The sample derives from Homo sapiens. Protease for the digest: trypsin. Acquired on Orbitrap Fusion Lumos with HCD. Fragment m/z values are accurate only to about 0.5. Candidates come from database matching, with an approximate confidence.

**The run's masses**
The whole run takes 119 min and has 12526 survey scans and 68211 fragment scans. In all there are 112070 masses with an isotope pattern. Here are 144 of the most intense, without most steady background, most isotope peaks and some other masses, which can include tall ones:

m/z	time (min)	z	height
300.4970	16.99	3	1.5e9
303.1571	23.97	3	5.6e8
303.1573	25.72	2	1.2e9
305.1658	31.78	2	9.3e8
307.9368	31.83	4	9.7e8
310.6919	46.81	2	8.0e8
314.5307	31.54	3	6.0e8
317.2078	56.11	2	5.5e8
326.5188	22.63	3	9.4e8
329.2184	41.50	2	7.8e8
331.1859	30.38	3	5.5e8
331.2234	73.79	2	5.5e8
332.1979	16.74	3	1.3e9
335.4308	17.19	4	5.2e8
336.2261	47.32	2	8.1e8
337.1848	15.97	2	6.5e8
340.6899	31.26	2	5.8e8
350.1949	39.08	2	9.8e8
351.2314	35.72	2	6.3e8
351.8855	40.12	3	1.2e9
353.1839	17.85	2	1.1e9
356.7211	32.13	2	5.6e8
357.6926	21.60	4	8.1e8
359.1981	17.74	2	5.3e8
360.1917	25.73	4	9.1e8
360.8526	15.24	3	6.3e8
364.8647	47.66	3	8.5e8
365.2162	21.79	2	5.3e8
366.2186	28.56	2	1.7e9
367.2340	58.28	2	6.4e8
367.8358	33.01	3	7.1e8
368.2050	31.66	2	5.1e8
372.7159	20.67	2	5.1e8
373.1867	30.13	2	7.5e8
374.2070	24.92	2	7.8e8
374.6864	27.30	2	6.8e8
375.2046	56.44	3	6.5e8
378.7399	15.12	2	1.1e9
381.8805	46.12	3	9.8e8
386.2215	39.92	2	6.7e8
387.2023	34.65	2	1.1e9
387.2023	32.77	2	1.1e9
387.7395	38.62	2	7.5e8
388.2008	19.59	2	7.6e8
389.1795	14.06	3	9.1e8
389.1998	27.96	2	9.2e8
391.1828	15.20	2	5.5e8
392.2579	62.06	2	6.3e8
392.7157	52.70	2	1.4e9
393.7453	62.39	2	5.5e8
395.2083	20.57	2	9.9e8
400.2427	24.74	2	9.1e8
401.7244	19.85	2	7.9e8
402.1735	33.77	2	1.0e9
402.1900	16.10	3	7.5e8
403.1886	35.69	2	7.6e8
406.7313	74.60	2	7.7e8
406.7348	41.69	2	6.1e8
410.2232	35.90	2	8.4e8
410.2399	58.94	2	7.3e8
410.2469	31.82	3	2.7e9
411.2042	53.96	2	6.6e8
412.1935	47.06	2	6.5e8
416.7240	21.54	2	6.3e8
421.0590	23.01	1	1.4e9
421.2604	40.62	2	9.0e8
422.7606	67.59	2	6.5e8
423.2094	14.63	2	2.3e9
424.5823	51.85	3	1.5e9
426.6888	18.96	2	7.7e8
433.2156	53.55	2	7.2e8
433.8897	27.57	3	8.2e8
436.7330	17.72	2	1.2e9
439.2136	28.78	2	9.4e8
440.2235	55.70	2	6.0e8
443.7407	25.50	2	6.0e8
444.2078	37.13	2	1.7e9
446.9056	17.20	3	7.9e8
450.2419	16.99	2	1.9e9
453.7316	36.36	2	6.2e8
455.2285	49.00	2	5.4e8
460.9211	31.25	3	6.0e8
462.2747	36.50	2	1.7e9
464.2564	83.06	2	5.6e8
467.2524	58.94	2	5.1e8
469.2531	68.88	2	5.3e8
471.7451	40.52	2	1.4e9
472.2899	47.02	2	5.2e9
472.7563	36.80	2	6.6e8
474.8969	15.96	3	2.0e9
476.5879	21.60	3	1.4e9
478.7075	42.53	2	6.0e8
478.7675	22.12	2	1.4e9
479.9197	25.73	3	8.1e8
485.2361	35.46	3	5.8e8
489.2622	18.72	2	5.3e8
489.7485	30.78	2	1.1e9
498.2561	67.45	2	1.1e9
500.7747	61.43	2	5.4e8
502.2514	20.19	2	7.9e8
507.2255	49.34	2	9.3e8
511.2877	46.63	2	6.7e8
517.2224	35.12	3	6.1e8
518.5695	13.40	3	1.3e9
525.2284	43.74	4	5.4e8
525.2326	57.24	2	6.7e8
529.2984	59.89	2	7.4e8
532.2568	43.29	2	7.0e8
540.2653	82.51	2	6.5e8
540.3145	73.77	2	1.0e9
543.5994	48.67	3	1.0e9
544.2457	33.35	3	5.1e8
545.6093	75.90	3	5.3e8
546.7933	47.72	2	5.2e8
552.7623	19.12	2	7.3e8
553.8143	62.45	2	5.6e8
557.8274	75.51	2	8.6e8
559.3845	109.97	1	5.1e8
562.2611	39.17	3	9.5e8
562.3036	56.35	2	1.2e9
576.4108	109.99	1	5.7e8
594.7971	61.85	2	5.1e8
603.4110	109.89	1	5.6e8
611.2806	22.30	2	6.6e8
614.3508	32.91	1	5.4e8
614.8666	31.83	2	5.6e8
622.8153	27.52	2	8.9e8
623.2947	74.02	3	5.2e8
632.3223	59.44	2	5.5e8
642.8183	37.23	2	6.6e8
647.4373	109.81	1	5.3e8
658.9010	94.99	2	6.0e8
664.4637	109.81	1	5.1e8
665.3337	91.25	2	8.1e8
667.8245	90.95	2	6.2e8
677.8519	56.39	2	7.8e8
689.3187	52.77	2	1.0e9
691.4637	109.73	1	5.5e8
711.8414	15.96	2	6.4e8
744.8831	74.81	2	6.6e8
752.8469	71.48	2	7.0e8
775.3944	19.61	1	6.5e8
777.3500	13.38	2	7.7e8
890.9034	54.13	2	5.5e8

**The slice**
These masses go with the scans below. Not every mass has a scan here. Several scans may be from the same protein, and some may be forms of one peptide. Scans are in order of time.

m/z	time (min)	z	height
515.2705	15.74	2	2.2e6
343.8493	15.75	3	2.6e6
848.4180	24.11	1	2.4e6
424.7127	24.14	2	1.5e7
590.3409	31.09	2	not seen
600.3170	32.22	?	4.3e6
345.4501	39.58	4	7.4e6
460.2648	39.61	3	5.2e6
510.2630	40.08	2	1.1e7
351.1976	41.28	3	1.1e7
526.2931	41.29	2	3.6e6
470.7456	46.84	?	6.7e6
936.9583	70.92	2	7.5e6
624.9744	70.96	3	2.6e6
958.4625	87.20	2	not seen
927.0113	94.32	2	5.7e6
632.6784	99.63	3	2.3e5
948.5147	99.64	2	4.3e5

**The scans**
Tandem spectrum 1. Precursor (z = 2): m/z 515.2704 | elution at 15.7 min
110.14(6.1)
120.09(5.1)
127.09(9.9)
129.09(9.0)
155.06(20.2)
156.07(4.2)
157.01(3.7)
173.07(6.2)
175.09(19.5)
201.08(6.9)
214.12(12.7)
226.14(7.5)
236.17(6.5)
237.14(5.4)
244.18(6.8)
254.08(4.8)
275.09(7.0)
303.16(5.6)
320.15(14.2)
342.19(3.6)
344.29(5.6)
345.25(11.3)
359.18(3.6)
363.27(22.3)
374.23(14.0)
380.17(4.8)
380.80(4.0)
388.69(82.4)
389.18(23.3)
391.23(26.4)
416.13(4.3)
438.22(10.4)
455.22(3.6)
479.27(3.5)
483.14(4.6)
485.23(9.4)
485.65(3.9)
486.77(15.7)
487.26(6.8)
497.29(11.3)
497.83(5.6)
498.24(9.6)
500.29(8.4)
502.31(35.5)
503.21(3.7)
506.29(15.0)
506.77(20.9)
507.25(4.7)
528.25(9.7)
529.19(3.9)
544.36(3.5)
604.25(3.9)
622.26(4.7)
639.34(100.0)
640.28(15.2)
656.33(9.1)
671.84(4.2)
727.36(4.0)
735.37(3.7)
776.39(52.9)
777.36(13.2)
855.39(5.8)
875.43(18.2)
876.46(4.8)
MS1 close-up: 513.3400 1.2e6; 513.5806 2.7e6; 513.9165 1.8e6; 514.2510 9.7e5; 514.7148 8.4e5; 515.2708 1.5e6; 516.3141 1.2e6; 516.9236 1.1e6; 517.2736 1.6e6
Ions assigned: 175.09 = y1 | 303.16 = y2 | 374.23 = y3 | 502.31 = y4 | 639.34 = y5 | 776.39 = y6 | 388.69 = y6++ | 875.43 = y7 | 438.22 = y7++ | 486.77 = y8++ | 155.06 = b2 | 254.08 = b3 | 391.23 = b4 | 528.25 = b5 | 656.33 = b6 | 727.36 = b7 | 855.39 = b8 | 485.23 = y4-NH3 | 622.26 = y5-NH3 | 236.17 = b3-H2O | 127.09 = a2 | 226.14 = a3 | 500.29 = a5 | 506.29 = prec-H2O++ | 110.14 = imm. H | 503.21 = y4 13C | 529.19 = b5 13C | 640.28 = y5 13C | 777.36 = y6 13C | 876.46 = y7 13C
Leading candidate: GPVHHQAQR (0.99)
From: ELAV-like protein 1 (ELAVL1, Q15717)

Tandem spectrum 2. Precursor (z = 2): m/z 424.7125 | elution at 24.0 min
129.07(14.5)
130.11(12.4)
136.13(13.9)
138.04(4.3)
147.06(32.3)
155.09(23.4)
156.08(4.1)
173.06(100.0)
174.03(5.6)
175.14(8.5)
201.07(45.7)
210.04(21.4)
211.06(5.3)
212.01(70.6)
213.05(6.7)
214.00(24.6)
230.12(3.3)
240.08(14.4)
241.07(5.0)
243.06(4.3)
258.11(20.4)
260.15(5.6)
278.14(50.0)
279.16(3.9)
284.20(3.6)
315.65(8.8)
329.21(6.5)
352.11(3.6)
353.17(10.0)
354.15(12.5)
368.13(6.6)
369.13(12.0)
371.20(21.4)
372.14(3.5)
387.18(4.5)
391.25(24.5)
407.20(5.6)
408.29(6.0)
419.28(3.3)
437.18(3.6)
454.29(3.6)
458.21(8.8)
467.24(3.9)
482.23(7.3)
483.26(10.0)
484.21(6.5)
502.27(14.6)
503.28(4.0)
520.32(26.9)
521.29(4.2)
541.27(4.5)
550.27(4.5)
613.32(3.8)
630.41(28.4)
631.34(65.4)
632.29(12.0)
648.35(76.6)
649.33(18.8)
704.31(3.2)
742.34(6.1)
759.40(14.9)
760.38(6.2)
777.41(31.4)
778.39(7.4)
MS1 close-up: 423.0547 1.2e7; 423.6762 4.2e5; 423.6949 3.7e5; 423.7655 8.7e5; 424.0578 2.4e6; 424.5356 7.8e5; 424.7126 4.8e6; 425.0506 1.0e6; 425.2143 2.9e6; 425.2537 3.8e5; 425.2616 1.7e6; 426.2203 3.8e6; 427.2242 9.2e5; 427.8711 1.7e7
Ions assigned: 147.06 = y1 | 278.14 = y2 | 391.25 = y3 | 520.32 = y4 | 648.35 = y5 | 777.41 = y6 | 201.07 = b2 | 329.21 = b3 | 458.21 = b4 | 129.07 = y1-H2O | 260.15 = y2-H2O | 502.27 = y4-H2O | 631.34 = y5-NH3 | 759.40 = y6-H2O | 173.06 = a2 | 521.29 = y4 13C | 632.29 = y5-NH3 13C | 649.33 = y5 13C | 778.39 = y6 13C
Leading candidate: AEQEIMK (0.99)
From: Insulin-like growth factor 2 mRNA-binding protein 1 (IGF2BP1, Q9NZI8)

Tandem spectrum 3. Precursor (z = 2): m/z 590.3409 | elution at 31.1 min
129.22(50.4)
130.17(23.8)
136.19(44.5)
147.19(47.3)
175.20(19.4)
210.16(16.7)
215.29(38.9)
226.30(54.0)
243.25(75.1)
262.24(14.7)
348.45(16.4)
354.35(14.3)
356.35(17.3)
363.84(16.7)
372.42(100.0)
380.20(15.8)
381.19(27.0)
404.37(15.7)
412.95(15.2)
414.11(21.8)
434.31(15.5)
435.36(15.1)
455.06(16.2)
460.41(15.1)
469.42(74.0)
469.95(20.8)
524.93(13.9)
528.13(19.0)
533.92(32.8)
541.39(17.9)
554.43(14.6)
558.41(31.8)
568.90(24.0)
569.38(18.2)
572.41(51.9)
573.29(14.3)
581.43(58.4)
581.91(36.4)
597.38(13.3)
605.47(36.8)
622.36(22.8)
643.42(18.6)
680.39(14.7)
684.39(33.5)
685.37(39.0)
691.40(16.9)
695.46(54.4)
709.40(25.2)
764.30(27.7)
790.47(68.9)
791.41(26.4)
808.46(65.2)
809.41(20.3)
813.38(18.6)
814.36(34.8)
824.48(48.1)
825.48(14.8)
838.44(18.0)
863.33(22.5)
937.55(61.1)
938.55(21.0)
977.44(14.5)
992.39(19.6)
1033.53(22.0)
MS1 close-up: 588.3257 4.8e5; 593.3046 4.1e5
Ions assigned: 147.19 = y1 | 372.42 = y3 | 558.41 = y5 | 695.46 = y6 | 348.45 = y6++ | 824.48 = y7 | 412.95 = y7++ | 937.55 = y8 | 469.42 = y8++ | 533.92 = y9++ | 243.25 = b2 | 356.35 = b3 | 622.36 = b5 | 709.40 = b6 | 808.46 = b7 | 1033.53 = b9 | 129.22 = y1-H2O | 354.35 = y3-H2O | 541.39 = y5-NH3 | 691.40 = b6-H2O | 790.47 = b7-H2O | 215.29 = a2 | 581.43 = prec-H2O++ | 791.41 = b7-H2O 13C | 809.41 = b7 13C | 825.48 = y7 13C | 938.55 = y8 13C
Leading candidate: LEIEHSVPKK (0.99)
From: Insulin-like growth factor 2 mRNA-binding protein 1 (IGF2BP1, Q9NZI8)

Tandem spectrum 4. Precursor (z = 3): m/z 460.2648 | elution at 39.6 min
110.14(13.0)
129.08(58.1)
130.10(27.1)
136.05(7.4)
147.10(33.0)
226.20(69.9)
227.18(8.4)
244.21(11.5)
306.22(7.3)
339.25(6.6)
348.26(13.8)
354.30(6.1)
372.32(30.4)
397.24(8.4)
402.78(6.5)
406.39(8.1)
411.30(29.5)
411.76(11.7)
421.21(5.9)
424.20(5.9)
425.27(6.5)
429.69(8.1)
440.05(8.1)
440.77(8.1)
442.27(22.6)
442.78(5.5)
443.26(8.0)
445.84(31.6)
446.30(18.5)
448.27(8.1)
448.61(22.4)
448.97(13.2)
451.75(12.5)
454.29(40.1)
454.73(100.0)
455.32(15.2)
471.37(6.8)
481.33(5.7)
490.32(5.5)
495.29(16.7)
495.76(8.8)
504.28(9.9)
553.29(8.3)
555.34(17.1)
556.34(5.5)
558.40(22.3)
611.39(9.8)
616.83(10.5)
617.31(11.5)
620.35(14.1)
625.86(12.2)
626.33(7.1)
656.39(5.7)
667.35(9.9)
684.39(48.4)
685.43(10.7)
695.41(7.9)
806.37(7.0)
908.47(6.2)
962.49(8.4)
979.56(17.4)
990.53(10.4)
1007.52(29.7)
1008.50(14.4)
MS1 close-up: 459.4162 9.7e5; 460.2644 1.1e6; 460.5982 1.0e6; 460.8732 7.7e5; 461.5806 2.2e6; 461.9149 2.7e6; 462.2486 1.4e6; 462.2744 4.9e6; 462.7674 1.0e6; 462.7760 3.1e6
Ions assigned: nothing assigned
Leading candidate: not identified

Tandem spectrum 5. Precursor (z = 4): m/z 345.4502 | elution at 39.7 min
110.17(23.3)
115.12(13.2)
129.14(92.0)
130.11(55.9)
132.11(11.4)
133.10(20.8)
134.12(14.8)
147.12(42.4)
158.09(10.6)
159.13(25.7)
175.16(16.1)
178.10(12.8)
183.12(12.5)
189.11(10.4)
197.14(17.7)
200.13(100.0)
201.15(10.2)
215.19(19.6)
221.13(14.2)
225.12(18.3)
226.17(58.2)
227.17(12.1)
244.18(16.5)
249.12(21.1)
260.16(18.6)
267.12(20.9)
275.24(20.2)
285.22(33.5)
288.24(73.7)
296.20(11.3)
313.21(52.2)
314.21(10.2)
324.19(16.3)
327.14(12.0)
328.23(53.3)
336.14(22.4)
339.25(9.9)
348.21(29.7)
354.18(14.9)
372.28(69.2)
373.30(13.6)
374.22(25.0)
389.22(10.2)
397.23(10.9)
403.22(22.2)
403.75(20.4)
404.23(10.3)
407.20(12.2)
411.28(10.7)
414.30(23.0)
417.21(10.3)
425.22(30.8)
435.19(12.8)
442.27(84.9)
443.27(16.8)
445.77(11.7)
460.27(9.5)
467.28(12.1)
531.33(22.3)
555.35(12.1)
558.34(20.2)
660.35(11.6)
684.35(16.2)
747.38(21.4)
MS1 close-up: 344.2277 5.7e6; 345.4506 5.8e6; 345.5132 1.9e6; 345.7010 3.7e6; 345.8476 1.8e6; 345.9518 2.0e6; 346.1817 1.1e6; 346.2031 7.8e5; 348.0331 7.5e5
Against scan 3, the neutral mass is about 199.10 Da heavier. The peaks in common include scan 3's y1, y3, y5 and y6++. Shifted by that mass: scan 3's b2 to 442.27 (b3 here), b3 to 555.35 (b4 here).
Ions assigned: 147.12 = y1 | 275.24 = y2 | 372.28 = y3 | 558.34 = y5 | 348.21 = y6++ | 200.13 = b1 | 313.21 = b2 | 442.27 = b3 | 555.35 = b4 | 684.35 = b5 | 411.28 = b6++ | 129.14 = y1-H2O | 296.20 = b2-NH3 | 425.22 = b3-NH3 | 285.22 = a2 | 414.30 = a3 | 110.17 = imm. H | 373.30 = y3 13C | 443.27 = b3 13C
Leading candidate: [+43.0058]-RLEIEHSVPKK (0.85); alternatively something unlisted (0.15)
From: Insulin-like growth factor 2 mRNA-binding protein 1 (IGF2BP1, Q9NZI8)

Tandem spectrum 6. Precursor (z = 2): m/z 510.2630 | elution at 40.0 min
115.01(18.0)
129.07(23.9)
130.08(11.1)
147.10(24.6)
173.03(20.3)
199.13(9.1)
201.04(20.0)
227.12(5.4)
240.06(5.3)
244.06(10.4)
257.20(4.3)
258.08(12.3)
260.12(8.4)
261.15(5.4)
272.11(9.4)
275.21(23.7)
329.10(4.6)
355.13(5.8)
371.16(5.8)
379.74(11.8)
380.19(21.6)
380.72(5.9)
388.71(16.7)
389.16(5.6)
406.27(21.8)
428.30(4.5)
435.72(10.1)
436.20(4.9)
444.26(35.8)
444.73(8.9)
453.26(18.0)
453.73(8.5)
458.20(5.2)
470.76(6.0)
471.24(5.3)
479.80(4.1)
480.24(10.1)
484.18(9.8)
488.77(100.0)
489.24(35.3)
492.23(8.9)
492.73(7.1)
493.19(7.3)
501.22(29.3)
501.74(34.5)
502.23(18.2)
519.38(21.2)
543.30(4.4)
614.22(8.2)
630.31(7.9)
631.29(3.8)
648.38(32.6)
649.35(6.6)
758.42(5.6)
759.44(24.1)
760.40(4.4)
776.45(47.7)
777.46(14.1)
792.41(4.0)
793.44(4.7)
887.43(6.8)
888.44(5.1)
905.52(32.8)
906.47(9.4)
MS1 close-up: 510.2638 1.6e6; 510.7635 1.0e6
Ions assigned: 147.10 = y1 | 275.21 = y2 | 406.27 = y3 | 519.38 = y4 | 260.12 = y4++ | 648.38 = y5 | 776.45 = y6 | 388.71 = y6++ | 905.52 = y7 | 453.26 = y7++ | 115.01 = b1 | 244.06 = b2 | 501.22 = b4 | 614.22 = b5 | 129.07 = y1-H2O | 257.20 = y2-H2O | 630.31 = y5-H2O | 758.42 = y6-H2O | 759.44 = y6-NH3 | 887.43 = y7-H2O | 444.26 = y7-H2O++ | 227.12 = b2-NH3 | 355.13 = b3-NH3 | 484.18 = b4-NH3 | 501.74 = prec-H2O++ | 649.35 = y5 13C | 760.40 = y6-NH3 13C | 777.46 = y6 13C | 906.47 = y7 13C
Leading candidate: [+43.0058]-AEQEIMKK (0.85); alternatively something unlisted (0.15)
From: Insulin-like growth factor 2 mRNA-binding protein 1 (IGF2BP1, Q9NZI8)

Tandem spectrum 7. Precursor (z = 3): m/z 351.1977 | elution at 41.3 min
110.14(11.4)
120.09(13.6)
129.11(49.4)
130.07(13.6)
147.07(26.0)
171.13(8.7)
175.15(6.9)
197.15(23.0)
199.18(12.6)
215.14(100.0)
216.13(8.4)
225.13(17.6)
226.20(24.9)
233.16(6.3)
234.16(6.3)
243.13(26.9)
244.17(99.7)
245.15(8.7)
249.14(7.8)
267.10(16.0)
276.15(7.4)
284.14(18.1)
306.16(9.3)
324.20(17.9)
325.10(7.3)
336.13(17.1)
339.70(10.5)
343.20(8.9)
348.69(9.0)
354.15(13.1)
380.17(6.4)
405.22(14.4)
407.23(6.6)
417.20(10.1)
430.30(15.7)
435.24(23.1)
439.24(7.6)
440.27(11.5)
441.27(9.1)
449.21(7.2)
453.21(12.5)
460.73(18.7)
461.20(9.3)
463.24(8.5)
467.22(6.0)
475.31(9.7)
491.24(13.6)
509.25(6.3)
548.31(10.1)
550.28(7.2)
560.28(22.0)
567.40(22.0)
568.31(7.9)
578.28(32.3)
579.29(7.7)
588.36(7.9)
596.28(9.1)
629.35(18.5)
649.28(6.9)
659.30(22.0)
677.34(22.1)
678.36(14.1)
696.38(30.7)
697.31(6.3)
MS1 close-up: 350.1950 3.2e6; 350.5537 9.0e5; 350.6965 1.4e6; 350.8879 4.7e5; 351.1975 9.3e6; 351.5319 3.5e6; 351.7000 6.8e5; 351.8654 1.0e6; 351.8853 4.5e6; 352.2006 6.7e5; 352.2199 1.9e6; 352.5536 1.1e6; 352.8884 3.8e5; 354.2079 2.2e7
Compared with scan 3, the neutral mass is about 128.10 Da lighter. Shared peaks include scan 3's y1. Moved by the same mass, divided by the ion's charge: that scan's y3 to 244.17 (y2 here), y5 to 430.30 (y4 here), y6 to 567.40 (y5 here), y6++ to 284.14 (y5++ here), y7 to 696.38 (y6 here).
Ions assigned: 147.07 = y1 | 244.17 = y2 | 343.20 = y3 | 430.30 = y4 | 567.40 = y5 | 284.14 = y5++ | 696.38 = y6 | 348.69 = y6++ | 453.21 = b8++ | 129.11 = y1-H2O | 226.20 = y2-H2O | 550.28 = y5-NH3 | 225.13 = b2-H2O | 467.22 = b4-H2O | 234.16 = b4-H2O++ | 215.14 = a2 | 243.13 = b2 or b4++ | 110.14 = imm. H | 568.31 = y5 13C | 697.31 = y6 13C
Leading candidate: LEIEHSVPK (0.99)
From: Insulin-like growth factor 2 mRNA-binding protein 1 (IGF2BP1, Q9NZI8)

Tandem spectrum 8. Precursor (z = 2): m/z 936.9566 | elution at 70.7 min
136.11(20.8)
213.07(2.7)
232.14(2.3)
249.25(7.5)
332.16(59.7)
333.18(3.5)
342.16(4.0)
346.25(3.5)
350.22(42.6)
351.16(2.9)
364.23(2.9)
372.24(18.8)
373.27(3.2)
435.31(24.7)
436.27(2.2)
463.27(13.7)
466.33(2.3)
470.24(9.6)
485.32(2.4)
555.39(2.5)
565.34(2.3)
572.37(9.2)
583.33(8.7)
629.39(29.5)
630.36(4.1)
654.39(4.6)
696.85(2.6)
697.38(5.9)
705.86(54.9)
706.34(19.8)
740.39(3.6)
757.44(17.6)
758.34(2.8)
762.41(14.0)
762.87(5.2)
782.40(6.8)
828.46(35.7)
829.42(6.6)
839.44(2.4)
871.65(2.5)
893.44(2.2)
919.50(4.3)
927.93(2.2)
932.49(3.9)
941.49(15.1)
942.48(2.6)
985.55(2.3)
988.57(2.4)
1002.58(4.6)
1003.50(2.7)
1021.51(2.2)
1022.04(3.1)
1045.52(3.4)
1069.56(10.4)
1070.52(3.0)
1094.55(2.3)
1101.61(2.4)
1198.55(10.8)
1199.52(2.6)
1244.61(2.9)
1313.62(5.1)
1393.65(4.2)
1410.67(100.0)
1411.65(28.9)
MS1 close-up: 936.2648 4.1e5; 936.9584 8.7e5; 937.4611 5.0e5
Ions assigned: 232.14 = y2 | 346.25 = y3 | 572.37 = y5 | 629.39 = y6 | 757.44 = y7 | 828.46 = y8 | 941.49 = y9 | 1069.56 = y10 | 1198.55 = y11 | 1313.62 = y12 | 1410.67 = y13 | 705.86 = y13++ | 762.41 = y14++ | 350.22 = b3 | 463.27 = b4 | 932.49 = b8 | 1045.52 = b9 | 1244.61 = b11 | 740.39 = y7-NH3 | 1393.65 = y13-NH3 | 332.16 = b3-H2O | 435.31 = a4 | 136.11 = imm. Y | 351.16 = b3 13C | 630.36 = y6 13C | 758.34 = y7 13C | 829.42 = y8 13C | 942.48 = y9 13C | 1070.52 = y10 13C | 1199.52 = y11 13C | 1411.65 = y13 13C
Leading candidate: VSYIPDEQIAQGPENGR (0.99)
From: Insulin-like growth factor 2 mRNA-binding protein 1 (IGF2BP1, Q9NZI8)

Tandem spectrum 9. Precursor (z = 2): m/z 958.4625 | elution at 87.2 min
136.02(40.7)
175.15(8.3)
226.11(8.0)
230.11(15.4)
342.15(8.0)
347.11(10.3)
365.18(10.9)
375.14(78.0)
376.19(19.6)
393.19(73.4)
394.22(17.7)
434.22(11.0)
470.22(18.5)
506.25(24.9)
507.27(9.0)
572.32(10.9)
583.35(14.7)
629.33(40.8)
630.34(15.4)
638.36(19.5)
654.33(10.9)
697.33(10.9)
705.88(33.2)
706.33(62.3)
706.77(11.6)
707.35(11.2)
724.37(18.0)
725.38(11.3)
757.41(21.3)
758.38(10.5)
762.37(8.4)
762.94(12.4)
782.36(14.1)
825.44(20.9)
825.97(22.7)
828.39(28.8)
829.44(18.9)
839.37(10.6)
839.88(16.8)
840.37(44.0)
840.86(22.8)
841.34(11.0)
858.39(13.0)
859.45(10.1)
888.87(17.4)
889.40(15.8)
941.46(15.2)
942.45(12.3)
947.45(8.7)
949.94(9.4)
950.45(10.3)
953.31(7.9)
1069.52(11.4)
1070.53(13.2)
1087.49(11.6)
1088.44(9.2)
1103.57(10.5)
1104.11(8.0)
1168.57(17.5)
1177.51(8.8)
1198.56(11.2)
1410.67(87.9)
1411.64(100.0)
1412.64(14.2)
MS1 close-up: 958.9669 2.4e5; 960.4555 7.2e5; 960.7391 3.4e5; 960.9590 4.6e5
Relative to scan 8, the neutral mass is about 43.01 Da heavier. Shared peaks include scan 8's y7, y8, y9, y10, y11, y13, y13++ and y14++. Shifted by that mass: scan 8's b3 to 393.19, b4 to 506.25.
Ions assigned: 175.15 = y1 | 572.32 = y5 | 629.33 = y6 | 757.41 = y7 | 828.39 = y8 | 941.46 = y9 | 1069.52 = y10 | 1198.56 = y11 | 1410.67 = y13 | 706.33 = y13++ | 762.37 = y14++ | 230.11 = b2 | 393.19 = b3 | 506.25 = b4 | 375.14 = b3-H2O | 1070.53 = b9-H2O | 365.18 = a3 | 947.45 = a8 | 136.02 = imm. Y | 376.19 = b3-H2O 13C | 394.22 = b3 13C | 507.27 = b4 13C | 630.34 = y6 13C | 758.38 = y7 13C
Leading candidate: [+43.0058]-VSYIPDEQIAQGPENGR (0.75); alternatively something unlisted (0.25)
From: Insulin-like growth factor 2 mRNA-binding protein 1 (IGF2BP1, Q9NZI8), if the peptide is right

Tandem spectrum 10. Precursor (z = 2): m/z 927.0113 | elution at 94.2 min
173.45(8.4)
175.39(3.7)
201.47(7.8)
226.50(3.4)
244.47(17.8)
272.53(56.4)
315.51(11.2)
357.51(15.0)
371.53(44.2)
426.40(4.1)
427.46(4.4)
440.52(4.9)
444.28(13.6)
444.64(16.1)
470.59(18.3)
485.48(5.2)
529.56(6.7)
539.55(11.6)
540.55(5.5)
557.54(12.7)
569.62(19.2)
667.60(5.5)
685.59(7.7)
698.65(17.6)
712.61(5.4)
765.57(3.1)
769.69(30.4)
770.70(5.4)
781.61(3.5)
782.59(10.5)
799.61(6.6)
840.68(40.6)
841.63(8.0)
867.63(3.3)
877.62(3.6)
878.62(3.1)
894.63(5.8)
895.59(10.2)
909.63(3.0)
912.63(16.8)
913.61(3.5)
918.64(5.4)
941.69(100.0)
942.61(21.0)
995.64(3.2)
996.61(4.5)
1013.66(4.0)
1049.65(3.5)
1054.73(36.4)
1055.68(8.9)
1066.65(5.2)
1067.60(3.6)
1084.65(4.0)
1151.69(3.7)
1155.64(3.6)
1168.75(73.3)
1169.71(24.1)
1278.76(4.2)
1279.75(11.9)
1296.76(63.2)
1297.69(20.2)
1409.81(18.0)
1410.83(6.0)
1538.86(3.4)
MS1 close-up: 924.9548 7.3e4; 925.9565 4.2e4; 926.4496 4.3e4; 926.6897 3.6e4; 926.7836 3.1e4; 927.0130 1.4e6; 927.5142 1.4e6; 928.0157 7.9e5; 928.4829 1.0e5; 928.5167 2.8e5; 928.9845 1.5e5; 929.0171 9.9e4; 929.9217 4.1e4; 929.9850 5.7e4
Ions assigned: 175.39 = y1 | 272.53 = y2 | 371.53 = y3 | 470.59 = y4 | 569.62 = y5 | 698.65 = y6 | 769.69 = y7 | 840.68 = y8 | 941.69 = y9 | 1054.73 = y10 | 1168.75 = y11 | 1296.76 = y12 | 1409.81 = y13 | 201.47 = b2 | 315.51 = b3 | 444.64 = b4 | 557.54 = b5 | 685.59 = b6 | 799.61 = b7 | 912.63 = b8 | 1013.66 = b9 | 1084.65 = b10 | 1155.64 = b11 | 426.40 = b4-H2O | 427.46 = b4-NH3 | 539.55 = b5-H2O | 667.60 = b6-H2O | 781.61 = b7-H2O | 782.59 = b7-NH3 | 894.63 = b8-H2O | 895.59 = b8-NH3 | 995.64 = b9-H2O | 996.61 = b9-NH3 | 1066.65 = b10-H2O | 173.45 = a2 | 529.56 = a5 | 770.70 = y7 13C | 841.63 = y8 13C | 913.61 = b8 13C | 942.61 = y9 13C | 1055.68 = y10 13C | 1169.71 = y11 13C | 1297.69 = y12 13C | 1410.83 = y13 13C
Leading candidate: TVNELQNLTAAEVVVPR (0.99)
From: Insulin-like growth factor 2 mRNA-binding protein 1 (IGF2BP1, Q9NZI8)

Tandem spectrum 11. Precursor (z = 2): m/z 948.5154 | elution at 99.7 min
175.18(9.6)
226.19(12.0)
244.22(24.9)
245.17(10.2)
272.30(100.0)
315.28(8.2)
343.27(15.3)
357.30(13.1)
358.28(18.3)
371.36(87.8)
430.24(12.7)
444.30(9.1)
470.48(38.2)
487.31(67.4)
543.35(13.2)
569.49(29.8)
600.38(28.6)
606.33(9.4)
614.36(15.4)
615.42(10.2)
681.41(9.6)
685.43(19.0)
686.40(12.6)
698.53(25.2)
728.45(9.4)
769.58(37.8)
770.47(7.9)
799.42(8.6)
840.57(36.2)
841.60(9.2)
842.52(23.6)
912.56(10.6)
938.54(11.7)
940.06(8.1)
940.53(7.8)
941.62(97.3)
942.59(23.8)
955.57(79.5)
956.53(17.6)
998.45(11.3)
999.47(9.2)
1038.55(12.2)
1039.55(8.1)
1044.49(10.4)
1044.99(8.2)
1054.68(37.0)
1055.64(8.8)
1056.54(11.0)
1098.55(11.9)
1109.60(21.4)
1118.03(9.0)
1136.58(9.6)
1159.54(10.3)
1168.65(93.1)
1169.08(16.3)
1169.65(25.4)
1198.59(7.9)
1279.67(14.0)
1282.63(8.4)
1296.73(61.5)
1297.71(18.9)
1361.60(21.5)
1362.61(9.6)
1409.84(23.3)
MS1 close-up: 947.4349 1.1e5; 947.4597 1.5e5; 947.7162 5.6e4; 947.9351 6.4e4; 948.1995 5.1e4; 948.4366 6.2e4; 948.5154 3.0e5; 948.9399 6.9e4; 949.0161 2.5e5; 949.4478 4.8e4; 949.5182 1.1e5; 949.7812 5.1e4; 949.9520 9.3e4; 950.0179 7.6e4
Against scan 10, the neutral mass is about 43.01 Da heavier. The peaks in common include scan 10's y6, y7, y8, y9, y10, y11, y12 and y13. Moved by the same mass: scan 10's b2 to 244.22, b3 to 358.28, b4 to 487.31, b5 to 600.38, b6 to 728.45.
Ions assigned: 175.18 = y1 | 272.30 = y2 | 371.36 = y3 | 470.48 = y4 | 569.49 = y5 | 698.53 = y6 | 769.58 = y7 | 840.57 = y8 | 941.62 = y9 | 1054.68 = y10 | 1168.65 = y11 | 1296.73 = y12 | 1409.84 = y13 | 244.22 = b2 | 358.28 = b3 | 487.31 = b4 | 600.38 = b5 | 728.45 = b6 | 842.52 = b7 | 955.57 = b8 | 1056.54 = b9 | 1198.59 = b11 | 681.41 = y6-NH3 | 226.19 = b2-H2O | 938.54 = b8-NH3 | 1038.55 = b9-H2O | 1109.60 = b10-H2O | 770.47 = y7 13C | 841.60 = y8 13C | 942.59 = y9 13C | 956.53 = b8 13C | 1055.64 = y10 13C | 1297.71 = y12 13C
Leading candidate: [+43.0058]-TVNELQNLTAAEVVVPR (0.80); alternatively something unlisted (0.20)
From: Insulin-like growth factor 2 mRNA-binding protein 1 (IGF2BP1, Q9NZI8), if the peptide is right

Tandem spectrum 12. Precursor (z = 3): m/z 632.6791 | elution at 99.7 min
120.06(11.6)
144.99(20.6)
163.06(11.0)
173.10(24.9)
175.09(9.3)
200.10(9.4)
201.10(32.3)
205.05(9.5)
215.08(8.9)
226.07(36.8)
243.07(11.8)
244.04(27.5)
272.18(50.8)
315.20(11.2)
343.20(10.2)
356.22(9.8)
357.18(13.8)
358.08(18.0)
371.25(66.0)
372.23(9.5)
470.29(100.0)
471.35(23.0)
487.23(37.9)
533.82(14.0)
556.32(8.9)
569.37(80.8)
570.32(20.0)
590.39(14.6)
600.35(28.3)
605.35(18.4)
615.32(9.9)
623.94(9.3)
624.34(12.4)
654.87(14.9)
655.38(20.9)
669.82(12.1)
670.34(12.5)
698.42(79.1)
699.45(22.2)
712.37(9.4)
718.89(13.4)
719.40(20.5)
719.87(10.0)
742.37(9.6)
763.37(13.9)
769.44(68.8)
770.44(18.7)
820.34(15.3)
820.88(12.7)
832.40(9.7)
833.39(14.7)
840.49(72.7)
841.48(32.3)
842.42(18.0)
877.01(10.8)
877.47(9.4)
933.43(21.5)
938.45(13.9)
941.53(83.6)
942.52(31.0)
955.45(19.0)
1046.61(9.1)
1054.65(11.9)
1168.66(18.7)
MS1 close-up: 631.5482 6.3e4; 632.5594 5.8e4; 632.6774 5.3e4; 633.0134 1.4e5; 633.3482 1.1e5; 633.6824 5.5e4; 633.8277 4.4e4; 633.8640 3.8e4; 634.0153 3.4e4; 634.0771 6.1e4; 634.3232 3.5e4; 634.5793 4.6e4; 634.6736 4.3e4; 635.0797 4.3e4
Compared with scan 10, the neutral mass is about 43.01 Da heavier. Recurring here: scan 10's y4, y5, y6, y7, y8, y9, y10 and y11. Shifted by that mass: scan 10's b2 to 244.04, b3 to 358.08, b4 to 487.23, b8 to 955.45.
Ions assigned: 175.09 = y1 | 272.18 = y2 | 371.25 = y3 | 470.29 = y4 | 569.37 = y5 | 698.42 = y6 | 769.44 = y7 | 840.49 = y8 | 941.53 = y9 | 1054.65 = y10 | 1168.66 = y11 | 144.99 = b1 | 244.04 = b2 | 358.08 = b3 | 487.23 = b4 | 955.45 = b8 | 763.37 = b14++ | 226.07 = b2-H2O | 655.38 = b12-H2O++ | 372.23 = y3 13C | 570.32 = y5 13C | 699.45 = y6 13C | 770.44 = y7 13C | 841.48 = y8 13C | 942.52 = y9 13C
Leading candidate: [+43.0058]-TVNELQNLTAAEVVVPR (0.85); alternatively something unlisted (0.15)
From: Insulin-like growth factor 2 mRNA-binding protein 1 (IGF2BP1, Q9NZI8)

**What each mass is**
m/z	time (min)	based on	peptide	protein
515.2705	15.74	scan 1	GPVHHQAQR	ELAVL1
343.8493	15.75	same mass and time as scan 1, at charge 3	GPVHHQAQR	ELAVL1
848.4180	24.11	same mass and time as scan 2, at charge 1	AEQEIMK	IGF2BP1
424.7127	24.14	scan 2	AEQEIMK	IGF2BP1
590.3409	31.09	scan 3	LEIEHSVPKK	IGF2BP1
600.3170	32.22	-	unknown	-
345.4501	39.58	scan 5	[+43.0058]-RLEIEHSVPKK	IGF2BP1
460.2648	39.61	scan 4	unknown	-
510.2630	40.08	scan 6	[+43.0058]-AEQEIMKK	IGF2BP1
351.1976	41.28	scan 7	LEIEHSVPK	IGF2BP1
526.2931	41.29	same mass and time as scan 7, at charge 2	LEIEHSVPK	IGF2BP1
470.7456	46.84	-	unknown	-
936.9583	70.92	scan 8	VSYIPDEQIAQGPENGR	IGF2BP1
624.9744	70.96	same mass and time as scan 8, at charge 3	VSYIPDEQIAQGPENGR	IGF2BP1
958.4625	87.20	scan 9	[+43.0058]-VSYIPDEQIAQGPENGR (uncertain)	IGF2BP1, if the peptide is right
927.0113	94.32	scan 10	TVNELQNLTAAEVVVPR	IGF2BP1
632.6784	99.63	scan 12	[+43.0058]-TVNELQNLTAAEVVVPR	IGF2BP1
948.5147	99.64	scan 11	[+43.0058]-TVNELQNLTAAEVVVPR (uncertain)	IGF2BP1, if the peptide is right

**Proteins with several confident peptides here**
- Scans 2, 3, 5, 6, 7, 8, 10 and 12: 7 peptides of Insulin-like growth factor 2 mRNA-binding protein 1 (IGF2BP1, Q9NZI8). These scans cover residues 67-77, 151-167, 339-346 and 509-525 of its 577 residues. Scans 9 and 11 may belong here too.